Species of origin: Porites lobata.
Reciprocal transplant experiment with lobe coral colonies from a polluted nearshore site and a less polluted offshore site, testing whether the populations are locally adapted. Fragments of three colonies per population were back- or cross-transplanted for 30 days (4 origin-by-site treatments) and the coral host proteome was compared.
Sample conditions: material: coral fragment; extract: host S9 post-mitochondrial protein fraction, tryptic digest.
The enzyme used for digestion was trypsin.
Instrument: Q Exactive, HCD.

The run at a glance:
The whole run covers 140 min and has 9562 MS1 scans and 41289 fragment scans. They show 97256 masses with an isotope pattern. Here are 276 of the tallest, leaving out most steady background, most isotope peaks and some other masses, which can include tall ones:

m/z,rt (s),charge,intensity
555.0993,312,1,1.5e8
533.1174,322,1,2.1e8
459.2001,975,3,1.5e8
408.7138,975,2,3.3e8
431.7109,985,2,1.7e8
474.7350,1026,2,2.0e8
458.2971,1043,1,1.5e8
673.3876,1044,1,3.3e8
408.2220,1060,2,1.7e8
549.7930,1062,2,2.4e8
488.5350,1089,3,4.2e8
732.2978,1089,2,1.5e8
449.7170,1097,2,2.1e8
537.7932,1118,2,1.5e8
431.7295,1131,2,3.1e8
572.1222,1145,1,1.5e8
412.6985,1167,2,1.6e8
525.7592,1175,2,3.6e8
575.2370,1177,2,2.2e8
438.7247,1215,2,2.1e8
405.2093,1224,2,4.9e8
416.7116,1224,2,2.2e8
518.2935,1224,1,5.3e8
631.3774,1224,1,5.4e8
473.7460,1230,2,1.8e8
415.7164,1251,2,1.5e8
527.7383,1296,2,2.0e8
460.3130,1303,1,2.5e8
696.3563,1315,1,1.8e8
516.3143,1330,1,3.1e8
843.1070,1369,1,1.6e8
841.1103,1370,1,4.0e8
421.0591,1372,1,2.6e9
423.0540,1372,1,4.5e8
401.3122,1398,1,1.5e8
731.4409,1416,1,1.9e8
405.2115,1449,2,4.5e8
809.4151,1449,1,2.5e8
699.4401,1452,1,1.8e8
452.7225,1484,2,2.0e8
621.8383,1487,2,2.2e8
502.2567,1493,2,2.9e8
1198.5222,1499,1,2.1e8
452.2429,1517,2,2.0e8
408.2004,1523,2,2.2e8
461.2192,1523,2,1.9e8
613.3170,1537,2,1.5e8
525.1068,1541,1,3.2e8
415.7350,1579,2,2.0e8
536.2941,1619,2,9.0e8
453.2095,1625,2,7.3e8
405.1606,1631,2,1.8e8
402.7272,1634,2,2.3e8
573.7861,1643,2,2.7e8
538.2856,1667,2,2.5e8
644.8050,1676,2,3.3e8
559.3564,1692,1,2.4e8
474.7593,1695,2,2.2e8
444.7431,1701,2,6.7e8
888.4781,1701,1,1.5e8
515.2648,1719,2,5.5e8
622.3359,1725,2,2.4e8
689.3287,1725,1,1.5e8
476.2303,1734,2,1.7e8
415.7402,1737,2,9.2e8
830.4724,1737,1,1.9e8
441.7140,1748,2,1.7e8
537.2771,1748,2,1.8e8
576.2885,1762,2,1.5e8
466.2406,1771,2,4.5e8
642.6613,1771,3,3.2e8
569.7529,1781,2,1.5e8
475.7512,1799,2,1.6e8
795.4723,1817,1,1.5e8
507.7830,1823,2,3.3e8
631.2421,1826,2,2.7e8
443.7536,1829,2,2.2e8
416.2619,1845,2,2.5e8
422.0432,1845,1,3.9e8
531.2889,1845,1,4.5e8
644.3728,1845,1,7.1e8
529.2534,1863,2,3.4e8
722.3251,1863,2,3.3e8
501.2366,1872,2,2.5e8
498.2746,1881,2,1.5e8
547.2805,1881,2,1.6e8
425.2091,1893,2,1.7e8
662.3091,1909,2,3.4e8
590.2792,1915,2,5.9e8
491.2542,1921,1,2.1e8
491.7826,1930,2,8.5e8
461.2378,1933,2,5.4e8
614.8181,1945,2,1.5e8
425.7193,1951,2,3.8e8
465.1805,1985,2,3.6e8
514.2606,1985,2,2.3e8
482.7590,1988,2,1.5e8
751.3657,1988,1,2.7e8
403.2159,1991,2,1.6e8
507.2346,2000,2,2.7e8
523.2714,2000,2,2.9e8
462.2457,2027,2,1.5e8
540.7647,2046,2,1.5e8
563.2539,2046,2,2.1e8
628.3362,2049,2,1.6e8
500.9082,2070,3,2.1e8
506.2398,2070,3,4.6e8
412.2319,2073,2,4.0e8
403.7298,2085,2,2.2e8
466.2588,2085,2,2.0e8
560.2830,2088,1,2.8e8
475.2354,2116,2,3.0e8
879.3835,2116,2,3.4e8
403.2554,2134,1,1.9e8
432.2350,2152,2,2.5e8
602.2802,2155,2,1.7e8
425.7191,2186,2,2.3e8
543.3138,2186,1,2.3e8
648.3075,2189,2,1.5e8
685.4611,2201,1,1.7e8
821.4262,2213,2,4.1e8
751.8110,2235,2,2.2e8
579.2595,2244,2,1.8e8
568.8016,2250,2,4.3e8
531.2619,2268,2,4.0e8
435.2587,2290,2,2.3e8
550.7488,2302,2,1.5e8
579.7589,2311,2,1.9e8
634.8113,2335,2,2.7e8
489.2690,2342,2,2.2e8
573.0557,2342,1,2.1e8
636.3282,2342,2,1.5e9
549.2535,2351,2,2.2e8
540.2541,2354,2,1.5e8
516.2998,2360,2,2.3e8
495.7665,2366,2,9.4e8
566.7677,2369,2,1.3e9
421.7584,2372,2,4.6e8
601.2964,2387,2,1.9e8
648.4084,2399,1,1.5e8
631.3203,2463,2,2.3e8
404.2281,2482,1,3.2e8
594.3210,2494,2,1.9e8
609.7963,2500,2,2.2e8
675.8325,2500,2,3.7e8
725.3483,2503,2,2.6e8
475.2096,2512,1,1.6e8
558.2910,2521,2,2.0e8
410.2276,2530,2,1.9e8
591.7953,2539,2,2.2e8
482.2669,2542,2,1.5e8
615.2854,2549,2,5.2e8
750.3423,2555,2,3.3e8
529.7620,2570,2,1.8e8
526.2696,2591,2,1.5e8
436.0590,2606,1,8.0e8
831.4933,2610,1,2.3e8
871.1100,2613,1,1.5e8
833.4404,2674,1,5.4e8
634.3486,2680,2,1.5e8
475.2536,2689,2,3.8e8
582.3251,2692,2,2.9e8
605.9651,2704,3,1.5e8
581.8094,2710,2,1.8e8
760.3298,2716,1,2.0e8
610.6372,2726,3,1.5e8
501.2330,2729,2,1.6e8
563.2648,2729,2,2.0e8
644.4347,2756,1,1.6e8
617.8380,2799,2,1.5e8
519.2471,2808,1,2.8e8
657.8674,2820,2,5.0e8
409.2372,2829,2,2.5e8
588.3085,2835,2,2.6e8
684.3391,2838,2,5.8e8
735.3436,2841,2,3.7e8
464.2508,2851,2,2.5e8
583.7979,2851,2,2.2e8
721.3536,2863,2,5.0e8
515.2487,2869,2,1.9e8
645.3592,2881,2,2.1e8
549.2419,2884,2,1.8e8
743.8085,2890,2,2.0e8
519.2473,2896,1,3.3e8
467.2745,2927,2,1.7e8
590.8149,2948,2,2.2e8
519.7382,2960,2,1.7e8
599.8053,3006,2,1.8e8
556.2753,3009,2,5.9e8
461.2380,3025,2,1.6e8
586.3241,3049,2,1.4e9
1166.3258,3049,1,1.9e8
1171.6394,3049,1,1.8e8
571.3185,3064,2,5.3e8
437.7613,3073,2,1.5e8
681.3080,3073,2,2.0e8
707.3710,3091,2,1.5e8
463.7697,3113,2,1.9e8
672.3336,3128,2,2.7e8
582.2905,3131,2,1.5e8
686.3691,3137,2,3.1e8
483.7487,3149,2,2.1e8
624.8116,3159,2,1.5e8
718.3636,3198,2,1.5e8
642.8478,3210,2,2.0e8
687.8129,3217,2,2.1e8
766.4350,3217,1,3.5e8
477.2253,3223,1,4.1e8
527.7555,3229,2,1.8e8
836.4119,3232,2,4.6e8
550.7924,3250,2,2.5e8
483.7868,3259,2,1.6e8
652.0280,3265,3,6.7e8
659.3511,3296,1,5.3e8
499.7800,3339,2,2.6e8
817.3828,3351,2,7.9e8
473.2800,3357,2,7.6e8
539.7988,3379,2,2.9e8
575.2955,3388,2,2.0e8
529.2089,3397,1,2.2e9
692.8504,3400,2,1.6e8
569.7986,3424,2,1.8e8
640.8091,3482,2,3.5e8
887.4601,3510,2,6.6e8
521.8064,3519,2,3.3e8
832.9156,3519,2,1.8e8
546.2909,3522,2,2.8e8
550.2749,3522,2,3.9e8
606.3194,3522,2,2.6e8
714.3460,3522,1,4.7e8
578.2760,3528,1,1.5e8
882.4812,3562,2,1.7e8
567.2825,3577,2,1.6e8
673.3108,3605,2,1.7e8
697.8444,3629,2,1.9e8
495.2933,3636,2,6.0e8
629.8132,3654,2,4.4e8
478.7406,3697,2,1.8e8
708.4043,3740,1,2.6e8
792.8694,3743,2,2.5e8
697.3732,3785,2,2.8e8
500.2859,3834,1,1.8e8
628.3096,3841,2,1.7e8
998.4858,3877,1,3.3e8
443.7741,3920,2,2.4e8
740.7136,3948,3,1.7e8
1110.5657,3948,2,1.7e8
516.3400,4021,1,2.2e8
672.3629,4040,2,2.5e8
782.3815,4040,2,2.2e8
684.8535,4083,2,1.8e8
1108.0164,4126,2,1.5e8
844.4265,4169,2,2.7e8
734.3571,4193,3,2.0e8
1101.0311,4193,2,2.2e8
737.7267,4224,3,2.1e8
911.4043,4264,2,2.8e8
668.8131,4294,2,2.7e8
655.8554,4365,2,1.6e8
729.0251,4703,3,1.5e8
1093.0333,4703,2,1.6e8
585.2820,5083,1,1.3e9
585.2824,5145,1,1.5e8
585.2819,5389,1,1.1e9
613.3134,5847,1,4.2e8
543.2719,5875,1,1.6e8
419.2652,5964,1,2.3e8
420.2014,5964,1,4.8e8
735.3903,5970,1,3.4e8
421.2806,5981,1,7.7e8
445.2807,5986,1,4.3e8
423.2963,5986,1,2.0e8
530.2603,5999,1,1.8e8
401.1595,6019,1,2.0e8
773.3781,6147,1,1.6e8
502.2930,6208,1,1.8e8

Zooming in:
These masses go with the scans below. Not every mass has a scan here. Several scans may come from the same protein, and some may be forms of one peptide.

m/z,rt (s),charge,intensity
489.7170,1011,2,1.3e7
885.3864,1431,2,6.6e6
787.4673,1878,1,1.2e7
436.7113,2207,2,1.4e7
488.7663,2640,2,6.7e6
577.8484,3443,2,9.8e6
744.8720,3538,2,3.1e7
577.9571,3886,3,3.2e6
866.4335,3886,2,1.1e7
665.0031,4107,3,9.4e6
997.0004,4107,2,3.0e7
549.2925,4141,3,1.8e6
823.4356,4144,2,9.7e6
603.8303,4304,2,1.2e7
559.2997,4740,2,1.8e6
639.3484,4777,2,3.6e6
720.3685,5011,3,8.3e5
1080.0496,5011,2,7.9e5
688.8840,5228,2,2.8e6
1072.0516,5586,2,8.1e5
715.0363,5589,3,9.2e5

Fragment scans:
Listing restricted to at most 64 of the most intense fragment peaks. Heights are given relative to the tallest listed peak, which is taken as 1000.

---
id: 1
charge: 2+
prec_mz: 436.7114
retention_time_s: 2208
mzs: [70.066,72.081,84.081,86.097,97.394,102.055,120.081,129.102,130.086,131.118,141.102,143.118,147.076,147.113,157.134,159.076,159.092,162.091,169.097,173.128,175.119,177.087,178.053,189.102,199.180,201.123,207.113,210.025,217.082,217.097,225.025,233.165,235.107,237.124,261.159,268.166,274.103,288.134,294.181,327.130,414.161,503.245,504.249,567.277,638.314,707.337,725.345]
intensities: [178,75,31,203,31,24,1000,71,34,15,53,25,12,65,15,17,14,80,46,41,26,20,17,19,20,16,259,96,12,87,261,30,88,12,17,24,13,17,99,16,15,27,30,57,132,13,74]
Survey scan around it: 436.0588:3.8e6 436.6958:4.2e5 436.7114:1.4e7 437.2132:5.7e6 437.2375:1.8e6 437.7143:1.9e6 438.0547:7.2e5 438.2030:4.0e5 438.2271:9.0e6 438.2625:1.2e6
Peptide matches:
  FSAGSEFK (firm, 99%)
Protein: Plastin-3 (PLOB_00006418, A0ABN8N8U2)
Peak identities: 84.08 [immonium K-NH3] | 102.06 [immonium E] | 120.08 [immonium F] | 129.10 [y1-H2O] | 130.09 [y1-NH3] | 147.11 [y1] | 159.08 [SA internal] | 207.11 [a2] | 217.08 [SE internal] | 217.10 [b2-H2O] | 235.11 [b2] | 274.10 [GSE internal] | 288.13 [b3-H2O] | 294.18 [y2] | 567.28 [y5] | 638.31 [y6] | 707.34 [y7-H2O] | 725.35 [y7]

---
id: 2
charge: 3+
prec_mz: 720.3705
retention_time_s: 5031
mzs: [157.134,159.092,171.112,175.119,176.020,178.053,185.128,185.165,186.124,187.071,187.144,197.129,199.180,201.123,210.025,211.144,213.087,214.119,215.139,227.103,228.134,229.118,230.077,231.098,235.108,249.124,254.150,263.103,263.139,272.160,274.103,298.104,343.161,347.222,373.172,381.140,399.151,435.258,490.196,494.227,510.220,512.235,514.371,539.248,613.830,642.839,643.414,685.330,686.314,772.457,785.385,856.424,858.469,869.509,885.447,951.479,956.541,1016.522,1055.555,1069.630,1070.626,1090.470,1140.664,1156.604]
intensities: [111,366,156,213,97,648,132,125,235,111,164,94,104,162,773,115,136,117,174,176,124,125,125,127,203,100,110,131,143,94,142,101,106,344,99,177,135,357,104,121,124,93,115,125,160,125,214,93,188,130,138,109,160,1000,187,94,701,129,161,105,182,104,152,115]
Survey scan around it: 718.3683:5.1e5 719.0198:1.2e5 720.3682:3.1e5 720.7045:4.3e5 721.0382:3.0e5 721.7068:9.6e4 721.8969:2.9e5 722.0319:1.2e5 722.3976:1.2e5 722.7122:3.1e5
Peptide matches:
  EGETINDLM(+15.99)ALSPEEILLR (firm, 99%)
Protein: Plastin-3 (PLOB_00006418, A0ABN8N8U2)
Peak identities: 175.12 [y1] | 187.07 [b2] | 254.15 [ALS-H2O internal] | 272.16 [ALS internal] | 298.10 [b3-H2O] | 343.16 [IND internal] | 399.15 [b4-H2O] | 435.26 [y7^2] | 490.20 [NDLM(+15.99) internal] | 512.24 [b5-H2O] | 514.37 [y4] | 643.41 [y5] | 772.46 [y6] | 869.51 [y7] | 956.54 [y8] | 1069.63 [y9] | 1090.47 [b10] | 1140.66 [y10]

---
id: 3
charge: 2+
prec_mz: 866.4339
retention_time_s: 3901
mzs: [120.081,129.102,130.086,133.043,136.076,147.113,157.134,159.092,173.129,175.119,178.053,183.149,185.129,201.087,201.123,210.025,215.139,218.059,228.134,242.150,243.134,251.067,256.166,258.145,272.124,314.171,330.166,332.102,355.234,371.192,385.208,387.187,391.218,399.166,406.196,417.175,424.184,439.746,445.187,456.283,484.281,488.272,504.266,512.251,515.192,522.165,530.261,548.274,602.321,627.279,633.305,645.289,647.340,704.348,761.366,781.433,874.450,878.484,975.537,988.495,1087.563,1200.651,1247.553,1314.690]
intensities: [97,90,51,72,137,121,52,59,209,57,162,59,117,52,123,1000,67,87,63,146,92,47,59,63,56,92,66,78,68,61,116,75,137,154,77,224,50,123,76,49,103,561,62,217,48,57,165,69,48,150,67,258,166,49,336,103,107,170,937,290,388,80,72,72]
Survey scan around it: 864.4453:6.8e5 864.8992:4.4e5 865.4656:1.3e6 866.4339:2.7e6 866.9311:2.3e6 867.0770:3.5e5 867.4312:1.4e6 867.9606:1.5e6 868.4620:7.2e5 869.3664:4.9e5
Peptide matches:
  SIGC(+57.02)NIVNIGAEDLEK (firm, 99%)
Protein: Plastin-3 (PLOB_00006418, A0ABN8N8U2)
Peak identities: 129.10 [y1-H2O] | 130.09 [y1-NH3] | 133.04 [immonium C(cam)] | 147.11 [y1] | 173.13 [a2] | 201.12 [b2] | 242.15 [IGA internal] | 258.15 [b3] | 332.10 [GC(+57.02)N internal] | 371.19 [IGAE internal] | 445.19 [IGC(+57.02)N internal] | 504.27 [y4] | 515.19 [b5-NH3] | 633.31 [y5] | 704.35 [y6] | 761.37 [y7] | 874.45 [y8] | 988.50 [y9] | 1087.56 [y10] | 1200.65 [y11] | 1314.69 [y12]

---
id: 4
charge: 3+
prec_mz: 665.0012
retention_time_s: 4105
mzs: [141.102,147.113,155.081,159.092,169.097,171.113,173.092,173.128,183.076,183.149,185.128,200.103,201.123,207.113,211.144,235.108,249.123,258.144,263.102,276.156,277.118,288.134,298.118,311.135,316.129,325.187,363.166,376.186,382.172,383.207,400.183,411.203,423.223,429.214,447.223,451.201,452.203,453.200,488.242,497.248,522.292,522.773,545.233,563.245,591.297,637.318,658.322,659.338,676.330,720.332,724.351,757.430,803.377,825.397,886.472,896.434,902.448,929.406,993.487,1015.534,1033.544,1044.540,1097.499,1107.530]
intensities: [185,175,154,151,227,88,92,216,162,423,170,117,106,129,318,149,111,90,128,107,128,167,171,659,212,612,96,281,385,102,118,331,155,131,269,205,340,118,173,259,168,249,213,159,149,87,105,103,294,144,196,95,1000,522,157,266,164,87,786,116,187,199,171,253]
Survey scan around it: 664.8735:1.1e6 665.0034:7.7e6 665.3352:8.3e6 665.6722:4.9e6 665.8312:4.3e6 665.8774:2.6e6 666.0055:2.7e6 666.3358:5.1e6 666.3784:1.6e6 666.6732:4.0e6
Peptide matches:
  EAQAYLPINPATSDVFEK (firm, 99%)
Protein: Plastin-3 (PLOB_00006418, A0ABN8N8U2)
Peak identities: 141.10 [PA-CO internal] | 147.11 [y1] | 169.10 [PA internal] | 173.09 [a2] | 183.08 [b2-H2O] | 183.15 [LP-CO internal] | 200.10 [AQ internal] | 207.11 [AY-CO internal] | 211.14 [LP internal] | 235.11 [AY internal] | 249.12 [FE-CO internal] | 258.14 [y2-H2O] | 276.16 [y2] | 277.12 [FE internal] | 311.14 [b3-H2O] | 325.19 [PIN internal] | 363.17 [QAY internal] | 376.19 [VFE internal] | 382.17 [b4-H2O] | 400.18 [b4] | 423.22 [y3] | 488.24 [y9-H2O^2] | 497.25 [y9^2] | 522.29 [y4] | 545.23 [b5-H2O] | 563.25 [b5] | 637.32 [y5] | 658.32 [b6-H2O] | 659.34 [y12^2] | 676.33 [b6] | 724.35 [y6] | 825.40 [y7] | 886.47 [b8] | 896.43 [y8] | 993.49 [y9] | 1107.53 [y10]
Probable second peptide in the scan: EWLVPDLSEDK/2 at m/z 665.83, with 316.13 [b2] | 429.21 [b3] | 591.30 [y5] | 803.38 [y7] | 902.45 [y8] | 1015.53 [y9]

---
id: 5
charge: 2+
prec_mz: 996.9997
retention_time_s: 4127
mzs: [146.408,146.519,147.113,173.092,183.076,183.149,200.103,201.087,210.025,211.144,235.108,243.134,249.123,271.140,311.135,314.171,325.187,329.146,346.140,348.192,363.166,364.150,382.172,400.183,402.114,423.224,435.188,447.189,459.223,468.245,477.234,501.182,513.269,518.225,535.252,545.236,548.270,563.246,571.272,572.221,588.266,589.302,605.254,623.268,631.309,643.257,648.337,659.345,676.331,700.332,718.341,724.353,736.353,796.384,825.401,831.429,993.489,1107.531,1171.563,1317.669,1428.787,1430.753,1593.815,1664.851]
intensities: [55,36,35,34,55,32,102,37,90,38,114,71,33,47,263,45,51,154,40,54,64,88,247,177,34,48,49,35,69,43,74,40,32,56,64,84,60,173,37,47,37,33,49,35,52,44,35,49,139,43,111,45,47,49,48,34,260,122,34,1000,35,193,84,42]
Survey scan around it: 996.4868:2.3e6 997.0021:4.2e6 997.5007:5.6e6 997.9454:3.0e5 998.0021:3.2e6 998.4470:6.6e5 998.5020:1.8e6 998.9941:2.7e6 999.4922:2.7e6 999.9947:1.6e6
The same neutral mass as scan 4, at another charge and at about the same time. Recurring here: scan 4's b5, b6, y1, y3, y6, y7, y9 and y10.
Peptide matches:
  EAQAYLPINPATSDVFEK (firm, 99%)
Protein: Plastin-3 (PLOB_00006418, A0ABN8N8U2)
Peak identities: 147.11 [y1] | 173.09 [a2] | 183.08 [b2-H2O] | 183.15 [LP-CO internal] | 200.10 [AQ internal] | 201.09 [b2] | 211.14 [LP internal] | 235.11 [AY internal] | 271.14 [AQA internal] | 311.14 [b3-H2O] | 325.19 [PIN internal] | 329.15 [b3] | 348.19 [AYL internal] | 363.17 [QAY internal] | 382.17 [b4-H2O] | 400.18 [b4] | 423.22 [y3] | 535.25 [a5] | 545.24 [b5-H2O] | 563.25 [b5] | 571.27 [PATSDV internal] | 648.34 [a6] | 676.33 [b6] | 724.35 [y6] | 825.40 [y7] | 993.49 [y9] | 1107.53 [y10] | 1317.67 [y12] | 1430.75 [y13] | 1593.82 [y14] | 1664.85 [y15]

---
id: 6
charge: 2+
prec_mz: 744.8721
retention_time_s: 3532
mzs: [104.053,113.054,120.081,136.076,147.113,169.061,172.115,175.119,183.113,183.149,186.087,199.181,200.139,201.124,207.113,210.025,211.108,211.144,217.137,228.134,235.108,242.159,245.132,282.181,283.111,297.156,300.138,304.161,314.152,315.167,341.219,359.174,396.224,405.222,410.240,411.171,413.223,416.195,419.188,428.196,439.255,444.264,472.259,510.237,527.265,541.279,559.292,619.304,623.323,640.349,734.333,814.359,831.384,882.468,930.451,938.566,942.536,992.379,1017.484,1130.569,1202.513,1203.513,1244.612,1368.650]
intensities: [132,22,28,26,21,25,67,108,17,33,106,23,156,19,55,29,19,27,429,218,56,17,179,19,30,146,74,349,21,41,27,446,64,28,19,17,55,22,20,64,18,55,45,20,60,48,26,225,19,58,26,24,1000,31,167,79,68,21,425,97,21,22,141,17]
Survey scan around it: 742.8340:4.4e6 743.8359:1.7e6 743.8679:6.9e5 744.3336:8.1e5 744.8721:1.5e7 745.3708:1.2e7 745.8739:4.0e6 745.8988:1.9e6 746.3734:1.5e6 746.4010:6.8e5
Peptide matches:
  MINLSVPDTVDER (firm, 99%)
Protein: Plastin-3 (PLOB_00006418, A0ABN8N8U2)
Peak identities: 104.05 [immonium M] | 175.12 [y1] | 183.11 [LS-H2O internal] | 200.14 [IN-CO internal] | 201.12 [LS internal] | 217.14 [a2] | 228.13 [IN internal] | 245.13 [b2] | 297.16 [NLS-H2O internal] | 304.16 [y2] | 315.17 [NLS internal] | 341.22 [INL internal] | 359.17 [b3] | 416.20 [y7^2] | 419.19 [y3] | 444.26 [a4] | 472.26 [b4] | 541.28 [b5-H2O] | 559.29 [b5] | 619.30 [y5] | 640.35 [b6-H2O] | 734.33 [y6] | 814.36 [y7-NH3] | 831.38 [y7] | 930.45 [y8] | 1017.48 [y9] | 1130.57 [y10] | 1244.61 [y11]

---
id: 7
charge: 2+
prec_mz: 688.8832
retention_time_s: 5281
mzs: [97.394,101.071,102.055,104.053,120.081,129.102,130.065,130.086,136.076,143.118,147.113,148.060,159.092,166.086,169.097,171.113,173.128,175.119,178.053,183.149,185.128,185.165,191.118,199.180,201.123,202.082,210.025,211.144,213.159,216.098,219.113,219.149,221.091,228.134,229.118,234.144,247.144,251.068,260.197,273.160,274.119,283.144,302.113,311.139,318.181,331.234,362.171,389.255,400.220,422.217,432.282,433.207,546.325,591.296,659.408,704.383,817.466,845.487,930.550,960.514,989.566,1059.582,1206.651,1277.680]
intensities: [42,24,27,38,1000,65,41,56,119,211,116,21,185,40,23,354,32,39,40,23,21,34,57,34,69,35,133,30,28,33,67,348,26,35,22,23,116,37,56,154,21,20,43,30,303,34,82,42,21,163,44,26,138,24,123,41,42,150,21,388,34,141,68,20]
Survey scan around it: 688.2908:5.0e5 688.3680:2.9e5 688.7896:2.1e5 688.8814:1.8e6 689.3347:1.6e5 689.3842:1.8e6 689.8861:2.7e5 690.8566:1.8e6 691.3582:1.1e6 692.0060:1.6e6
Peptide matches:
  VAFVDWINTALK (firm, 99%)
Protein: Plastin-3 (PLOB_00006418, A0ABN8N8U2)
Peak identities: 120.08 [immonium F] | 129.10 [y1-H2O] | 130.09 [y1-NH3] | 143.12 [a2] | 147.11 [y1] | 159.09 [immonium W] | 171.11 [b2] | 185.13 [AL internal] | 191.12 [AF-CO internal] | 216.10 [NT internal] | 219.11 [AF internal] | 219.15 [FV-CO internal] | 228.13 [IN internal] | 247.14 [FV internal] | 260.20 [y2] | 274.12 [DW-CO internal] | 302.11 [DW internal] | 318.18 [b3] | 331.23 [y3] | 362.17 [FVD internal] | 400.22 [INTA internal] | 432.28 [y4] | 433.21 [AFVD internal] | 546.33 [y5] | 659.41 [y6] | 845.49 [y7] | 960.51 [y8] | 1059.58 [y9] | 1206.65 [y10] | 1277.68 [y11]

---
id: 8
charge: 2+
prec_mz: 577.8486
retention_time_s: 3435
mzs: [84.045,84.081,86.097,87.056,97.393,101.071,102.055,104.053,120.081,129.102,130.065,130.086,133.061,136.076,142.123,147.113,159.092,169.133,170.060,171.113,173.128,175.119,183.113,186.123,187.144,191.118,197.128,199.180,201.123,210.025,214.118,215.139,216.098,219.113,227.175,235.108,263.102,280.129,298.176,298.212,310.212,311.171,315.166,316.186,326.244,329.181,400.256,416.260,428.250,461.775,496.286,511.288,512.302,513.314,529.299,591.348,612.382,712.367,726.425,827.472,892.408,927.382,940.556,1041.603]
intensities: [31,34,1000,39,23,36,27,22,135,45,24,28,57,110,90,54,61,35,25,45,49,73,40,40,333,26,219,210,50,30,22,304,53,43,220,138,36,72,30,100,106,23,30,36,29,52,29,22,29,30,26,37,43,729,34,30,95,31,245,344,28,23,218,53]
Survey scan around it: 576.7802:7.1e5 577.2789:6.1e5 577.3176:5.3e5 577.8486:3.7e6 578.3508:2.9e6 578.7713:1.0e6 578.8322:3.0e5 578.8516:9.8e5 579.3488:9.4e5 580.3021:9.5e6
Peptide matches:
  ITLTNVPGLAR (firm, 99%)
Protein: Plastin-3 (PLOB_00006418, A0ABN8N8U2)
Peak identities: 86.10 [immonium L/I] | 87.06 [immonium N] | 171.11 [GL internal] | 175.12 [y1] | 186.12 [NV-CO internal] | 187.14 [a2] | 197.13 [b2-H2O] | 214.12 [NV internal] | 215.14 [b2] | 216.10 [TN internal] | 298.18 [TLT-H2O internal] | 310.21 [b3-H2O] | 311.17 [NVP internal] | 315.17 [TNV internal] | 316.19 [TLT internal] | 329.18 [LTN internal] | 416.26 [y4] | 428.25 [LTNV internal] | 461.78 [y9-H2O^2] | 496.29 [y5-NH3] | 512.30 [y10-H2O^2] | 513.31 [y5] | 612.38 [y6] | 726.43 [y7] | 827.47 [y8] | 940.56 [y9] | 1041.60 [y10]

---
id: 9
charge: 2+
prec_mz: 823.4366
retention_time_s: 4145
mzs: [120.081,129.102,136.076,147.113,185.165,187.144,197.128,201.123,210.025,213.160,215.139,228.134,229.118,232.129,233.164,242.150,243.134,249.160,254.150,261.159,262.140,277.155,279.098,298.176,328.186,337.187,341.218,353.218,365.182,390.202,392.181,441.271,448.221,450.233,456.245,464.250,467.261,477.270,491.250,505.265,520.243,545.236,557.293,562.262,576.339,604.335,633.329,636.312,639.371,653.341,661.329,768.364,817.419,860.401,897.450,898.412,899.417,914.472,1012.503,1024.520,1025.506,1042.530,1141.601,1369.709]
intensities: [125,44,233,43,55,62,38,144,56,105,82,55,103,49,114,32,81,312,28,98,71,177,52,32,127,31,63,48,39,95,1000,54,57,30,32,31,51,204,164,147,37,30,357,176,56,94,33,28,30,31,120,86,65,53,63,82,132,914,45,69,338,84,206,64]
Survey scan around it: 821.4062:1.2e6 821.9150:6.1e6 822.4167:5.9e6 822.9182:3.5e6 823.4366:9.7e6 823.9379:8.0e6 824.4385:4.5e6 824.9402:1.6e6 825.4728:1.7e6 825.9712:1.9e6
Peptide matches:
  LYDIVQPGVVNWDK (firm, 99%)
Protein: Plastin-3 (PLOB_00006418, A0ABN8N8U2)
Peak identities: 129.10 [y1-H2O] | 136.08 [immonium Y] | 147.11 [y1] | 185.17 [IV-CO internal] | 201.12 [DI-CO internal] | 213.16 [IV internal] | 228.13 [VQ internal] | 229.12 [DI internal] | 249.16 [a2] | 254.15 [PGV internal] | 262.14 [y2] | 277.16 [b2] | 279.10 [YD internal] | 328.19 [DIV internal] | 341.22 [IVQ internal] | 353.22 [PGVV internal] | 392.18 [b3] | 448.22 [y3] | 456.25 [DIVQ internal] | 467.26 [PGVVN internal] | 477.27 [a4] | 491.25 [YDIV internal] | 505.27 [b4] | 545.24 [y4-NH3] | 562.26 [y4] | 576.34 [a5] | 604.34 [b5] | 653.34 [PGVVNW internal] | 661.33 [y5] | 817.42 [y7] | 897.45 [y8-NH3] | 914.47 [y8] | 1024.52 [y9-H2O] | 1025.51 [y9-NH3] | 1042.53 [y9] | 1141.60 [y10] | 1369.71 [y12]

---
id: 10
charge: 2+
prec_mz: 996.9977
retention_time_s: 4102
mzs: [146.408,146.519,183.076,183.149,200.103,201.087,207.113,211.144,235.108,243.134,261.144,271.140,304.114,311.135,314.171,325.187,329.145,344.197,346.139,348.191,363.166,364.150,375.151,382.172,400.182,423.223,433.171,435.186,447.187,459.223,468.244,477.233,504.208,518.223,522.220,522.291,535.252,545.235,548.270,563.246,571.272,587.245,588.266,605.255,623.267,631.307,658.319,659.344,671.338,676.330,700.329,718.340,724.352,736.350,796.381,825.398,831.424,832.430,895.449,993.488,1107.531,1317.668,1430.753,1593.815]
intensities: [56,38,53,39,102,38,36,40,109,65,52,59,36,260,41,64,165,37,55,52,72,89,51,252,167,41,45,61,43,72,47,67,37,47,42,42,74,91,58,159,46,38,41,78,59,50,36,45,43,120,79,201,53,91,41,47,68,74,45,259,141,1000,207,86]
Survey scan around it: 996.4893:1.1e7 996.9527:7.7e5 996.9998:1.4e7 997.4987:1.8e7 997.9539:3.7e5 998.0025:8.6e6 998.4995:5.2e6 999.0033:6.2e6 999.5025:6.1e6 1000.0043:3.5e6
Same neutral mass as scan 4, in a different charge state and at about the same time. The peaks in common include scan 4's b6, y3, y4, y6, y7, y9, y10 and y12^2.
Peptide matches:
  EAQAYLPINPATSDVFEK (firm, 99%)
Protein: Plastin-3 (PLOB_00006418, A0ABN8N8U2)
Peak identities: 183.08 [b2-H2O] | 183.15 [LP-CO internal] | 200.10 [AQ internal] | 201.09 [b2] | 207.11 [AY-CO internal] | 211.14 [LP internal] | 235.11 [AY internal] | 271.14 [AQA internal] | 304.11 [TSD internal] | 311.14 [b3-H2O] | 325.19 [PIN internal] | 329.15 [b3] | 348.19 [AYL internal] | 363.17 [QAY internal] | 375.15 [ATSD internal] | 382.17 [b4-H2O] | 400.18 [b4] | 423.22 [y3] | 522.29 [y4] | 535.25 [a5] | 545.24 [b5-H2O] | 563.25 [b5] | 571.27 [PATSDV internal] | 658.32 [b6-H2O] | 659.34 [y12^2] | 676.33 [b6] | 724.35 [y6] | 825.40 [y7] | 993.49 [y9] | 1107.53 [y10] | 1317.67 [y12] | 1430.75 [y13] | 1593.82 [y14]

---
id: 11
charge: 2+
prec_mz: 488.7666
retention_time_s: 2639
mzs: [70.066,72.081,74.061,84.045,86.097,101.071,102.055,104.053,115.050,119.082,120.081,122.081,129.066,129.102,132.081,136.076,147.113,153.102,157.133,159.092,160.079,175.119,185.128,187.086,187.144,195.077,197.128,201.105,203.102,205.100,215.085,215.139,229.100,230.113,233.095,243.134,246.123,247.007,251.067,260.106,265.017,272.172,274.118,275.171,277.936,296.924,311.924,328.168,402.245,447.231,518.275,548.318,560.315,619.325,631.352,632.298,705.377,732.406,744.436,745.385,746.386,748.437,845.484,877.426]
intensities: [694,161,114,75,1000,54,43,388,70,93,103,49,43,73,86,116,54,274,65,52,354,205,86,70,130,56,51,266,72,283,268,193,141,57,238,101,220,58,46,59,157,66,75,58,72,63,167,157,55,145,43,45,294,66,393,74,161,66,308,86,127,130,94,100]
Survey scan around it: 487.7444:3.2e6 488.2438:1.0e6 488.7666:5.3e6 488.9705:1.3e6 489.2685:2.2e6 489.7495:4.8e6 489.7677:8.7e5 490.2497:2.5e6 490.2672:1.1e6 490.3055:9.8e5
Peptide matches:
  MTLALNSAR (firm, 99%)
Protein: Plastin-3 (PLOB_00006418, A0ABN8N8U2)
Peak identities: 74.06 [immonium T] | 86.10 [immonium L/I] | 104.05 [immonium M] | 175.12 [y1] | 205.10 [a2] | 215.09 [b2-H2O] | 233.10 [b2] | 328.17 [b3-H2O] | 447.23 [y4] | 560.32 [y5] | 631.35 [y6] | 744.44 [y7] | 845.48 [y8]

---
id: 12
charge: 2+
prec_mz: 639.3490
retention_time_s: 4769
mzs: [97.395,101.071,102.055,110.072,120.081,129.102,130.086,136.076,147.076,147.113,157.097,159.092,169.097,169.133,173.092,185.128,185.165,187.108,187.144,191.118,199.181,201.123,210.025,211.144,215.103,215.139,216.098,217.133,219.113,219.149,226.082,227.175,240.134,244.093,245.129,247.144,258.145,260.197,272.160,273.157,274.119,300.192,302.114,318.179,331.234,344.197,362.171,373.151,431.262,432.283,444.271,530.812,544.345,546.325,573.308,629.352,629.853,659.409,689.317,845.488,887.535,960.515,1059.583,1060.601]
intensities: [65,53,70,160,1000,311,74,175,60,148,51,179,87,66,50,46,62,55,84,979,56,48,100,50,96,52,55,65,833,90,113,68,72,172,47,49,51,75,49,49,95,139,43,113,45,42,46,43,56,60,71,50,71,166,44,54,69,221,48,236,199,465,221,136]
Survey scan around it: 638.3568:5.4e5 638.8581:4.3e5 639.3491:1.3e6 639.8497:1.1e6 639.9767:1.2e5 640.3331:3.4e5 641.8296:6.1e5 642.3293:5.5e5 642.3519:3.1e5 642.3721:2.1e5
Against scan 7, the neutral mass is about 99.07 Da lighter. The peaks in common include scan 7's y2, y3, y4, y5, y6, y7, y8 and y9. Moved by the same mass: scan 7's b3 to 219.11 (b2 here).
Peptide matches:
  AFVDWINTALK (firm, 99%)
Protein: Plastin-3 (PLOB_00006418, A0ABN8N8U2)
Peak identities: 120.08 [immonium F] | 129.10 [y1-H2O] | 130.09 [y1-NH3] | 147.11 [y1] | 159.09 [immonium W] | 173.09 [TA internal] | 185.13 [AL internal] | 187.11 [VD-CO internal] | 191.12 [a2] | 215.10 [VD internal] | 216.10 [NT internal] | 219.11 [b2] | 219.15 [FV-CO internal] | 247.14 [FV internal] | 260.20 [y2] | 274.12 [DW-CO internal] | 302.11 [DW internal] | 318.18 [b3] | 331.23 [y3] | 362.17 [FVD internal] | 432.28 [y4] | 546.33 [y5] | 659.41 [y6] | 845.49 [y7] | 960.52 [y8] | 1059.58 [y9]

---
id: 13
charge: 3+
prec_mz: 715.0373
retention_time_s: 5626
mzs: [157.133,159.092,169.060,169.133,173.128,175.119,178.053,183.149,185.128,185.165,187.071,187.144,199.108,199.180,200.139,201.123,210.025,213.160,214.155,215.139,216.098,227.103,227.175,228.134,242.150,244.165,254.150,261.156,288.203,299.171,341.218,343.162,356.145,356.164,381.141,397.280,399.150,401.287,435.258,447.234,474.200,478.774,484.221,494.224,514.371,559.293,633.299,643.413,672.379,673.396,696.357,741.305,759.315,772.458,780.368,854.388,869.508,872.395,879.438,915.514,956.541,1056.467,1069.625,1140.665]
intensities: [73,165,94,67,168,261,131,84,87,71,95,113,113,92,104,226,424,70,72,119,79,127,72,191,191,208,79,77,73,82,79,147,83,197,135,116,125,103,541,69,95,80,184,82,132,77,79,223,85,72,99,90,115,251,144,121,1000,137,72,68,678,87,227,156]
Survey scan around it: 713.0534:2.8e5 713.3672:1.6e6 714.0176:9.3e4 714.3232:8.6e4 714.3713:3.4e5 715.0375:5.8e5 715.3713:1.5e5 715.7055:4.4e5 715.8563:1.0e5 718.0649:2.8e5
Relative to scan 2, this peptide measures about 16.00 Da lighter. Recurring here: that scan's y4, y5, y6, y7, y7^2, y8, y9 and y10.
Peptide matches:
  EGETINDLMALSPEEILLR (firm, 99%)
Protein: Plastin-3 (PLOB_00006418, A0ABN8N8U2)
Peak identities: 157.13 [AL-CO internal] | 169.06 [b2-H2O] | 173.13 [LS-CO internal] | 175.12 [y1] | 185.13 [AL internal] | 187.07 [b2] | 187.14 [TI-CO internal] | 199.11 [PE-CO internal] | 199.18 [IL-CO internal] | 200.14 [IN-CO internal] | 201.12 [LS internal] | 215.14 [TI internal] | 227.10 [PE internal] | 227.18 [IL internal] | 228.13 [IN internal] | 288.20 [y2] | 343.16 [IND internal] | 356.15 [PEE internal] | 399.15 [b4-H2O] | 401.29 [y3] | 435.26 [y7^2] | 474.20 [NDLM internal] | 478.77 [y8^2] | 514.37 [y4] | 643.41 [y5] | 741.31 [b7-H2O] | 759.32 [b7] | 772.46 [y6] | 854.39 [b8-H2O] | 869.51 [y7] | 872.40 [b8] | 956.54 [y8] | 1056.47 [b10-H2O] | 1069.63 [y9] | 1140.67 [y10]

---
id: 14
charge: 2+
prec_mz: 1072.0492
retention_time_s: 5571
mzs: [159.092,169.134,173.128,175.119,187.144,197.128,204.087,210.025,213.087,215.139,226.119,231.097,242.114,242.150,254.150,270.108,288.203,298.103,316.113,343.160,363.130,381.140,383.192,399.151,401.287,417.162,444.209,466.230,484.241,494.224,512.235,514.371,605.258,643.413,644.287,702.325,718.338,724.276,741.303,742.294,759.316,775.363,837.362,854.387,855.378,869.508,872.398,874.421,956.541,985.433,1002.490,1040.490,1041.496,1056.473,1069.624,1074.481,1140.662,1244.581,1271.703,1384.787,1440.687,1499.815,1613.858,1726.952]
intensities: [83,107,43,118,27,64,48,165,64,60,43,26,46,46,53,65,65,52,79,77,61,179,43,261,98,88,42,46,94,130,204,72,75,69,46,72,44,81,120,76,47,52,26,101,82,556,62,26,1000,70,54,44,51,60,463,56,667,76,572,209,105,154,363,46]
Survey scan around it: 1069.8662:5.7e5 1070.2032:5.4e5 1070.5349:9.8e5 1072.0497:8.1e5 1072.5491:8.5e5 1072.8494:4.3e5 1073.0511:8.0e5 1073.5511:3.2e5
Same neutral mass as scan 13, at another charge. Shared peaks include that scan's y2, y3, y4, y5, y7, y8, y9 and y10.
Peptide matches:
  EGETINDLMALSPEEILLR (firm, 99%)
Protein: Plastin-3 (PLOB_00006418, A0ABN8N8U2)
Peak identities: 175.12 [y1] | 187.14 [TI-CO internal] | 197.13 [TI-H2O internal] | 213.09 [ET-H2O internal] | 215.14 [TI internal] | 231.10 [ET internal] | 288.20 [y2] | 298.10 [b3-H2O] | 316.11 [b3] | 343.16 [IND internal] | 399.15 [b4-H2O] | 401.29 [y3] | 417.16 [b4] | 444.21 [TIND internal] | 512.24 [b5-H2O] | 514.37 [y4] | 643.41 [y5] | 644.29 [b6] | 741.30 [b7-H2O] | 742.29 [b7-NH3] | 759.32 [b7] | 854.39 [b8-H2O] | 855.38 [b8-NH3] | 869.51 [y7] | 872.40 [b8] | 956.54 [y8] | 985.43 [b9-H2O] | 1056.47 [b10-H2O] | 1069.62 [y9] | 1074.48 [b10] | 1140.66 [y10] | 1271.70 [y11] | 1384.79 [y12] | 1499.82 [y13] | 1613.86 [y14] | 1726.95 [y15]

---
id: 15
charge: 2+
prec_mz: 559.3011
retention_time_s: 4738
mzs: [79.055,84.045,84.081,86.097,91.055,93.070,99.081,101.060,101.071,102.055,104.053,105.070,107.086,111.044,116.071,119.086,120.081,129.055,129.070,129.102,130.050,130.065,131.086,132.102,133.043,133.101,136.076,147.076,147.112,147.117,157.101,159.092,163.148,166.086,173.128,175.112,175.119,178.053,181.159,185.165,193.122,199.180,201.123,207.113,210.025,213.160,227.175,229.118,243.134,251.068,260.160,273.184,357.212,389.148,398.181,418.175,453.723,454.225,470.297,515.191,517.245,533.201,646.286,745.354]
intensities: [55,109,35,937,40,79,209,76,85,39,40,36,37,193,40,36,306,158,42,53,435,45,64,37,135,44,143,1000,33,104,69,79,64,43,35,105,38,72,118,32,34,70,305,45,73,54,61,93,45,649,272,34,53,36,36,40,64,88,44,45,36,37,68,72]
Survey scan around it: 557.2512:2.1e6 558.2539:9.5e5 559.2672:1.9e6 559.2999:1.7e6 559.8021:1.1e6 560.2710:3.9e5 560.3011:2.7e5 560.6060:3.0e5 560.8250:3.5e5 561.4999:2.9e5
Peptide matches:
  DLC(+57.02)SGLVLLQ (firm, 99%)
Protein: Plastin-3 (PLOB_00006418, A0ABN8N8U2)
Peak identities: 84.05 [immonium Q-NH3] | 86.10 [immonium L/I] | 101.07 [immonium Q] | 130.05 [y1-NH3] | 133.04 [immonium C(cam)] | 147.08 [y1] | 185.17 [LV-CO internal] | 199.18 [LL-CO internal] | 201.12 [a2] | 213.16 [LV internal] | 227.18 [LL internal] | 229.12 [b2] | 243.13 [y2-NH3] | 260.16 [y2] | 357.21 [SGLV internal] | 389.15 [b3] | 418.18 [LC(+57.02)SG internal] | 515.19 [b5-H2O] | 533.20 [b5] | 646.29 [b6] | 745.35 [b7]

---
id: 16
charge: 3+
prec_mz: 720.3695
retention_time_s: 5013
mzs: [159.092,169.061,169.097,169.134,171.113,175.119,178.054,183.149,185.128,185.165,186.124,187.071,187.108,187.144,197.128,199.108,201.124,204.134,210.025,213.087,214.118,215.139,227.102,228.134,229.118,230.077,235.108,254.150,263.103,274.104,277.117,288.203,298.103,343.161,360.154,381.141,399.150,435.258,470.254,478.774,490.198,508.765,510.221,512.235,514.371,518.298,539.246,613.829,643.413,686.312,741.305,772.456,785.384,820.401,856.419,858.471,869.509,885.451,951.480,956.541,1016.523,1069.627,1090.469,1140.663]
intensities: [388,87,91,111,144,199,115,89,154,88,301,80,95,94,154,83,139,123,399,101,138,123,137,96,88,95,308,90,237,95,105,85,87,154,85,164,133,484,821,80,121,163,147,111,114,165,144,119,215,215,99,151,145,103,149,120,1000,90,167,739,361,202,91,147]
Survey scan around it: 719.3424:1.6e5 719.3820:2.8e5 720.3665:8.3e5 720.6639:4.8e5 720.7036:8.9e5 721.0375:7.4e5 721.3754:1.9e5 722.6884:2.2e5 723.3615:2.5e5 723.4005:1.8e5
Same precursor as scan 2 and at about the same time. The peaks in common include scan 2's y4, y5, y6, y7, y7^2, y8, y9 and y10.
Peptide matches:
  EGETINDLM(+15.99)ALSPEEILLR (firm, 99%)
Protein: Plastin-3 (PLOB_00006418, A0ABN8N8U2)
Peak identities: 169.06 [b2-H2O] | 175.12 [y1] | 185.13 [AL internal] | 187.07 [b2] | 187.14 [TI-CO internal] | 197.13 [TI-H2O internal] | 199.11 [PE-CO internal] | 201.12 [LS internal] | 215.14 [TI internal] | 227.10 [PE internal] | 228.13 [IN internal] | 229.12 [DL internal] | 230.08 [ND internal] | 288.20 [y2] | 298.10 [b3-H2O] | 343.16 [IND internal] | 399.15 [b4-H2O] | 435.26 [y7^2] | 478.77 [y8^2] | 490.20 [NDLM(+15.99) internal] | 512.24 [b5-H2O] | 514.37 [y4] | 643.41 [y5] | 741.31 [b7-H2O] | 772.46 [y6] | 869.51 [y7] | 956.54 [y8] | 1069.63 [y9] | 1090.47 [b10] | 1140.66 [y10]

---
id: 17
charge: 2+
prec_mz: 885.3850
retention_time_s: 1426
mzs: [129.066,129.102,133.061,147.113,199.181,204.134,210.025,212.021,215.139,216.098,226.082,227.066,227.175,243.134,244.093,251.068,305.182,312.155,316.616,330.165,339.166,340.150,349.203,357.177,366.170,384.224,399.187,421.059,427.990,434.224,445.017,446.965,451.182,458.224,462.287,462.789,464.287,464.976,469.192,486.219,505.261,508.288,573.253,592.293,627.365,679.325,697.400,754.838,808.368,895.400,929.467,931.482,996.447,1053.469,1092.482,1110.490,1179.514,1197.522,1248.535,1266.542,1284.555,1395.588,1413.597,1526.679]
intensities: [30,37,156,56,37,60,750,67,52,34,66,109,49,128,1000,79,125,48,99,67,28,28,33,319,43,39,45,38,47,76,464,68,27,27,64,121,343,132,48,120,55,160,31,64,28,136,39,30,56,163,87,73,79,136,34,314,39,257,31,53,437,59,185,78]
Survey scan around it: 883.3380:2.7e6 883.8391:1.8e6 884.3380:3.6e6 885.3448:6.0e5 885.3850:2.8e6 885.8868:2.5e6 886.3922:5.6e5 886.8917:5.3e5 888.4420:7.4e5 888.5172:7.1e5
Peptide matches:
  DQLESSGGTSESSAEGTK (firm, 99%)
Protein: Plastin-3 (PLOB_00006418, A0ABN8N8U2)
Peak identities: 129.10 [y1-H2O] | 147.11 [y1] | 215.14 [LE-CO internal] | 216.10 [a2] | 226.08 [b2-H2O] | 227.07 [b2-NH3] | 243.13 [LE internal] | 244.09 [b2] | 305.18 [y3] | 312.16 [LES-H2O internal] | 330.17 [LES internal] | 339.17 [b3-H2O] | 340.15 [b3-NH3] | 357.18 [b3] | 434.22 [y4] | 458.22 [a4] | 469.19 [b4-NH3] | 486.22 [b4] | 505.26 [y5] | 573.25 [b5] | 592.29 [y6] | 679.33 [y7] | 754.84 [y16-H2O^2] | 808.37 [y8] | 895.40 [y9] | 996.45 [y10] | 1053.47 [y11] | 1092.48 [y12-H2O] | 1110.49 [y12] | 1179.51 [y13-H2O] | 1197.52 [y13] | 1266.54 [y14-H2O] | 1284.56 [y14] | 1395.59 [y15-H2O] | 1413.60 [y15] | 1526.68 [y16]

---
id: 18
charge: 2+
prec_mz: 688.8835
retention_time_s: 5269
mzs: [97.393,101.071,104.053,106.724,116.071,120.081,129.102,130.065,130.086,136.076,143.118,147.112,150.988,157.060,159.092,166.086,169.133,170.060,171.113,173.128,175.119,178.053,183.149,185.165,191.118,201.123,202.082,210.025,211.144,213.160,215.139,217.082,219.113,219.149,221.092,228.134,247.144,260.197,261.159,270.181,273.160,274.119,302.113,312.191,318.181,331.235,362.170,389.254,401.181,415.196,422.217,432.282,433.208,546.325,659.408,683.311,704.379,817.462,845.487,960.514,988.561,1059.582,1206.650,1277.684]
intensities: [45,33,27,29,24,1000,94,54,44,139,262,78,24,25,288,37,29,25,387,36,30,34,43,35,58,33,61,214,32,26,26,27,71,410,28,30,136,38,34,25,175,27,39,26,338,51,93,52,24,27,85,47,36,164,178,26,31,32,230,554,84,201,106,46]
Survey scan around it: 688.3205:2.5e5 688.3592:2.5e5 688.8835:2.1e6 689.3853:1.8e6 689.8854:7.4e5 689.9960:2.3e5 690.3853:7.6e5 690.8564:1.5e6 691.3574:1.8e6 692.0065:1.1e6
The same precursor as scan 7 and at about the same time. Shared peaks include scan 7's y4, y5, y6, y7, y8, y9, y10 and y11.
Peptide matches:
  VAFVDWINTALK (firm, 99%)
Protein: Plastin-3 (PLOB_00006418, A0ABN8N8U2)
Peak identities: 120.08 [immonium F] | 129.10 [y1-H2O] | 130.09 [y1-NH3] | 143.12 [a2] | 147.11 [y1] | 159.09 [immonium W] | 171.11 [b2] | 191.12 [AF-CO internal] | 219.11 [AF internal] | 219.15 [FV-CO internal] | 228.13 [IN internal] | 247.14 [FV internal] | 260.20 [y2] | 274.12 [DW-CO internal] | 302.11 [DW internal] | 318.18 [b3] | 331.24 [y3] | 362.17 [FVD internal] | 401.18 [VDW internal] | 415.20 [DWI internal] | 432.28 [y4] | 433.21 [AFVD internal] | 546.33 [y5] | 659.41 [y6] | 845.49 [y7] | 960.51 [y8] | 1059.58 [y9] | 1206.65 [y10] | 1277.68 [y11]

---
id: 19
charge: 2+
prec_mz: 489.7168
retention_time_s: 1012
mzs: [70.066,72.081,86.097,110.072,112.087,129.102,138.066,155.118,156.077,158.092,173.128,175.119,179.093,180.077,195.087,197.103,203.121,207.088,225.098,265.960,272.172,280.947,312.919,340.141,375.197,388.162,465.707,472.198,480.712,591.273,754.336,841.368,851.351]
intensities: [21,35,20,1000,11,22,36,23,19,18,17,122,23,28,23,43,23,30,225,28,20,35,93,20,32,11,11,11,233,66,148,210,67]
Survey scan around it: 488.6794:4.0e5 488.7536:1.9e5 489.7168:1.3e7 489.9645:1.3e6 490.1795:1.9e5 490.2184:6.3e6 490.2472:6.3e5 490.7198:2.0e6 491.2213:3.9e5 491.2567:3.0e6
Peptide matches:
  HSYSEAER (firm, 99%)
Protein: Plastin-3 (PLOB_00006418, A0ABN8N8U2)
Peak identities: 110.07 [immonium H] | 112.09 [immonium R-NH3] | 158.09 [y1-NH3] | 175.12 [y1] | 197.10 [a2] | 207.09 [b2-H2O] | 225.10 [b2] | 375.20 [y3] | 388.16 [b3] | 480.71 [precursor-H2O^2] | 591.27 [y5] | 754.34 [y6] | 841.37 [y7]

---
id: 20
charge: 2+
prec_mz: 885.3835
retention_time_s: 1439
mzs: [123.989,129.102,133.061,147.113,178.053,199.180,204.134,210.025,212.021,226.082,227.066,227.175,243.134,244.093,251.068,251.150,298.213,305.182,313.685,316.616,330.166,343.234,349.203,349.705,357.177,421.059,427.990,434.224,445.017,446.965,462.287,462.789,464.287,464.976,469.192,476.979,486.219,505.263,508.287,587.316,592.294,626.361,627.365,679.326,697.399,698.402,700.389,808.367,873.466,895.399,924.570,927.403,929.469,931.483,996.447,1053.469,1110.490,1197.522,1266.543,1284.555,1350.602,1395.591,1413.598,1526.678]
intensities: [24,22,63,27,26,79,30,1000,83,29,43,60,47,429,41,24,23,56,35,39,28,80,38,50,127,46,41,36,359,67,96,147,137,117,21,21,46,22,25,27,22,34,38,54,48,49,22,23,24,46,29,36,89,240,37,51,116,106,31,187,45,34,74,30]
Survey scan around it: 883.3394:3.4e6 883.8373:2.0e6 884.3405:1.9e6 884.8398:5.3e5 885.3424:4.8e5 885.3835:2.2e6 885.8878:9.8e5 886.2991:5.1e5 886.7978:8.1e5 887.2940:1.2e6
Same precursor as scan 17 and at about the same time. Recurring here: that scan's y9, y10, y11, y12, y13, y14, y15 and y16.
Peptide matches:
  DQLESSGGTSESSAEGTK (firm, 99%)
Protein: Plastin-3 (PLOB_00006418, A0ABN8N8U2)
Peak identities: 129.10 [y1-H2O] | 147.11 [y1] | 226.08 [b2-H2O] | 227.07 [b2-NH3] | 244.09 [b2] | 305.18 [y3] | 330.17 [LES internal] | 357.18 [b3] | 434.22 [y4] | 469.19 [b4-NH3] | 486.22 [b4] | 505.26 [y5] | 592.29 [y6] | 679.33 [y7] | 808.37 [y8] | 895.40 [y9] | 996.45 [y10] | 1053.47 [y11] | 1110.49 [y12] | 1197.52 [y13] | 1266.54 [y14-H2O] | 1284.56 [y14] | 1395.59 [y15-H2O] | 1413.60 [y15] | 1526.68 [y16]

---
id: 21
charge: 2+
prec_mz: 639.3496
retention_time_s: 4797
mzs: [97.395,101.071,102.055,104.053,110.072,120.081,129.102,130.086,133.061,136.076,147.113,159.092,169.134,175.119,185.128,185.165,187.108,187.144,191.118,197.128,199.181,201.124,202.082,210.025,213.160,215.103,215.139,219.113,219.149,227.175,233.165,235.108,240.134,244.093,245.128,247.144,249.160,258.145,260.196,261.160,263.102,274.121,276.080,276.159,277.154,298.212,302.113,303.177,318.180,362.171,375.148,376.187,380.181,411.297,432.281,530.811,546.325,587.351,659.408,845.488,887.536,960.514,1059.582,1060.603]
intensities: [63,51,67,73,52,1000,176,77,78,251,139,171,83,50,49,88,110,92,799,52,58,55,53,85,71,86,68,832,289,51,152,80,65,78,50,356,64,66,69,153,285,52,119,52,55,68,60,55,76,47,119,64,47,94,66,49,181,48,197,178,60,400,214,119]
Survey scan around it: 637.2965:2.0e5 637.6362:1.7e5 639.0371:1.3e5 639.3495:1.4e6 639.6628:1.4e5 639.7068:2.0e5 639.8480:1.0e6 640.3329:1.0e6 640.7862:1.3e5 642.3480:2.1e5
The same precursor as scan 12 and at about the same time. Recurring here: that scan's y1, y2, y4, y5, y6, y7, y8 and y9.
Peptide matches:
  AFVDWINTALK (firm, 99%)
Protein: Plastin-3 (PLOB_00006418, A0ABN8N8U2)
Peak identities: 120.08 [immonium F] | 129.10 [y1-H2O] | 130.09 [y1-NH3] | 147.11 [y1] | 159.09 [immonium W] | 185.13 [AL internal] | 187.11 [VD-CO internal] | 191.12 [a2] | 215.10 [VD internal] | 219.11 [b2] | 219.15 [FV-CO internal] | 247.14 [FV internal] | 260.20 [y2] | 274.12 [DW-CO internal] | 302.11 [DW internal] | 318.18 [b3] | 362.17 [FVD internal] | 432.28 [y4] | 546.33 [y5] | 659.41 [y6] | 845.49 [y7] | 960.51 [y8] | 1059.58 [y9]

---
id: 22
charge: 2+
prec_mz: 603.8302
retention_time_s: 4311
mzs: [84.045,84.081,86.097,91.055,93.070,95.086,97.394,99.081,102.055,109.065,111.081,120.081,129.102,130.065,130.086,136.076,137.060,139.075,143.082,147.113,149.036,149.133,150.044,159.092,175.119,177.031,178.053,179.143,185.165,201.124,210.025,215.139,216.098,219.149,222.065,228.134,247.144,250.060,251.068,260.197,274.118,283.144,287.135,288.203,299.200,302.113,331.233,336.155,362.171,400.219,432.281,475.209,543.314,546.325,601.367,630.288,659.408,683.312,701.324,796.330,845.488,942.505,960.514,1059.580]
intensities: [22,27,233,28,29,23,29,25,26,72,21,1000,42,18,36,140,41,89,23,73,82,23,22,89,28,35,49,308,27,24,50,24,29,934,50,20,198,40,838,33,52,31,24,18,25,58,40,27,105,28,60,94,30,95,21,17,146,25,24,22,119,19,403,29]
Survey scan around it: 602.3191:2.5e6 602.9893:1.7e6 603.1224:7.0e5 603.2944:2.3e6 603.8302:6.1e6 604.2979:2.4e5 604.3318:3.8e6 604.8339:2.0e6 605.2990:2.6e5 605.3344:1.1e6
Compared with scan 12, this peptide measures about 71.04 Da lighter. Shared peaks include scan 12's y2, y3, y4, y5, y6, y7, y8 and y9. Moved by the same mass: that scan's b3 to 247.14 (b2 here).
Peptide matches:
  FVDWINTALK (firm, 99%)
Protein: Plastin-3 (PLOB_00006418, A0ABN8N8U2)
Peak identities: 84.08 [immonium K-NH3] | 86.10 [immonium L/I] | 120.08 [immonium F] | 129.10 [y1-H2O] | 130.09 [y1-NH3] | 147.11 [y1] | 159.09 [immonium W] | 216.10 [NT internal] | 219.15 [a2] | 228.13 [IN internal] | 247.14 [b2] | 260.20 [y2] | 274.12 [DW-CO internal] | 287.14 [NTA internal] | 302.11 [DW internal] | 331.23 [y3] | 362.17 [b3] | 400.22 [INTA internal] | 432.28 [y4] | 546.33 [y5] | 659.41 [y6] | 845.49 [y7] | 942.51 [y8-H2O] | 960.51 [y8] | 1059.58 [y9]

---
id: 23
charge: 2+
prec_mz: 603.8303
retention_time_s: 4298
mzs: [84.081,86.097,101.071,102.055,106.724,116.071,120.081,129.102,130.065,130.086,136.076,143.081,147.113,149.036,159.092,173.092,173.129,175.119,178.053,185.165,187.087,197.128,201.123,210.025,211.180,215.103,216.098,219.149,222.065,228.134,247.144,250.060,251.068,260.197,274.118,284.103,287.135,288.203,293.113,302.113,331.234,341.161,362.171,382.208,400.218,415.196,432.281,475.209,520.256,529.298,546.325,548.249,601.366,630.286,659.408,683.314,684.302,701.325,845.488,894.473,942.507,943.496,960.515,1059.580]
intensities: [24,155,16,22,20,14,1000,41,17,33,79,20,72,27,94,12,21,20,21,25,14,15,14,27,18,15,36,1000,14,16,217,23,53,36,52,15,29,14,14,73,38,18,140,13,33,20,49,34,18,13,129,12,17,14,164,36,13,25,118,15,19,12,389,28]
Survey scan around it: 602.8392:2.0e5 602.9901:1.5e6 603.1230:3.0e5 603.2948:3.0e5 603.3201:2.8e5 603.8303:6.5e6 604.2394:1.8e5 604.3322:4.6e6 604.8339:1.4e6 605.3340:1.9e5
Same precursor as scan 22 and at about the same time. Recurring here: scan 22's y2, y3, y4, y5, y6, y7, y8 and y9.
Peptide matches:
  FVDWINTALK (firm, 99%)
Protein: Plastin-3 (PLOB_00006418, A0ABN8N8U2)
Peak identities: 84.08 [immonium K-NH3] | 86.10 [immonium L/I] | 120.08 [immonium F] | 129.10 [y1-H2O] | 130.09 [y1-NH3] | 147.11 [y1] | 159.09 [immonium W] | 173.09 [TA internal] | 215.10 [VD internal] | 216.10 [NT internal] | 219.15 [a2] | 228.13 [IN internal] | 247.14 [b2] | 260.20 [y2] | 274.12 [DW-CO internal] | 287.14 [NTA internal] | 302.11 [DW internal] | 331.23 [y3] | 362.17 [b3] | 400.22 [INTA internal] | 415.20 [DWI internal] | 432.28 [y4] | 520.26 [a4] | 529.30 [y5-NH3] | 546.33 [y5] | 548.25 [b4] | 659.41 [y6] | 845.49 [y7] | 942.51 [y8-H2O] | 943.50 [y8-NH3] | 960.52 [y8] | 1059.58 [y9]

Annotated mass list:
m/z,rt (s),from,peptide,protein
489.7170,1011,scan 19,HSYSEAER,Plastin-3 (A0ABN8N8U2)
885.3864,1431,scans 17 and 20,DQLESSGGTSESSAEGTK,Plastin-3 (A0ABN8N8U2)
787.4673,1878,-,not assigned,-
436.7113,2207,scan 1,FSAGSEFK,Plastin-3 (A0ABN8N8U2)
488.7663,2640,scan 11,MTLALNSAR,Plastin-3 (A0ABN8N8U2)
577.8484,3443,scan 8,ITLTNVPGLAR,Plastin-3 (A0ABN8N8U2)
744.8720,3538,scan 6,MINLSVPDTVDER,Plastin-3 (A0ABN8N8U2)
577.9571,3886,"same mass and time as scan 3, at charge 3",SIGC(+57.02)NIVNIGAEDLEK,Plastin-3 (A0ABN8N8U2)
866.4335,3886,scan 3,SIGC(+57.02)NIVNIGAEDLEK,Plastin-3 (A0ABN8N8U2)
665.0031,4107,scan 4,EAQAYLPINPATSDVFEK,Plastin-3 (A0ABN8N8U2)
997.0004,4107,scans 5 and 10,EAQAYLPINPATSDVFEK,Plastin-3 (A0ABN8N8U2)
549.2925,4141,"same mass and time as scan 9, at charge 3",LYDIVQPGVVNWDK,Plastin-3 (A0ABN8N8U2)
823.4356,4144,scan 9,LYDIVQPGVVNWDK,Plastin-3 (A0ABN8N8U2)
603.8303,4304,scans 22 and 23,FVDWINTALK,Plastin-3 (A0ABN8N8U2)
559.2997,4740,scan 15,DLC(+57.02)SGLVLLQ,Plastin-3 (A0ABN8N8U2)
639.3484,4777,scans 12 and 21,AFVDWINTALK,Plastin-3 (A0ABN8N8U2)
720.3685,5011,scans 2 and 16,EGETINDLM(+15.99)ALSPEEILLR,Plastin-3 (A0ABN8N8U2)
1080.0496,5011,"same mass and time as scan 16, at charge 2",EGETINDLM(+15.99)ALSPEEILLR,Plastin-3 (A0ABN8N8U2)
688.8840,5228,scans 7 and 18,VAFVDWINTALK,Plastin-3 (A0ABN8N8U2)
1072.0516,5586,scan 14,EGETINDLMALSPEEILLR,Plastin-3 (A0ABN8N8U2)
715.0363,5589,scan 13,EGETINDLMALSPEEILLR,Plastin-3 (A0ABN8N8U2)

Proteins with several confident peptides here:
- Scans 1, 2, 3, 4, 5, 6, 7, 8, 9, 10, 11, 12, 13, 14, 15, 16, 17, 18, 19, 20, 21, 22 and 23: 14 peptides of Plastin-3 (PLOB_00006418, A0ABN8N8U2). These scans cover residues 635-642, 649-686, 690-707, 717-729, 749-773, 795-805, 809-827 and 968-991 of its 1176 residues.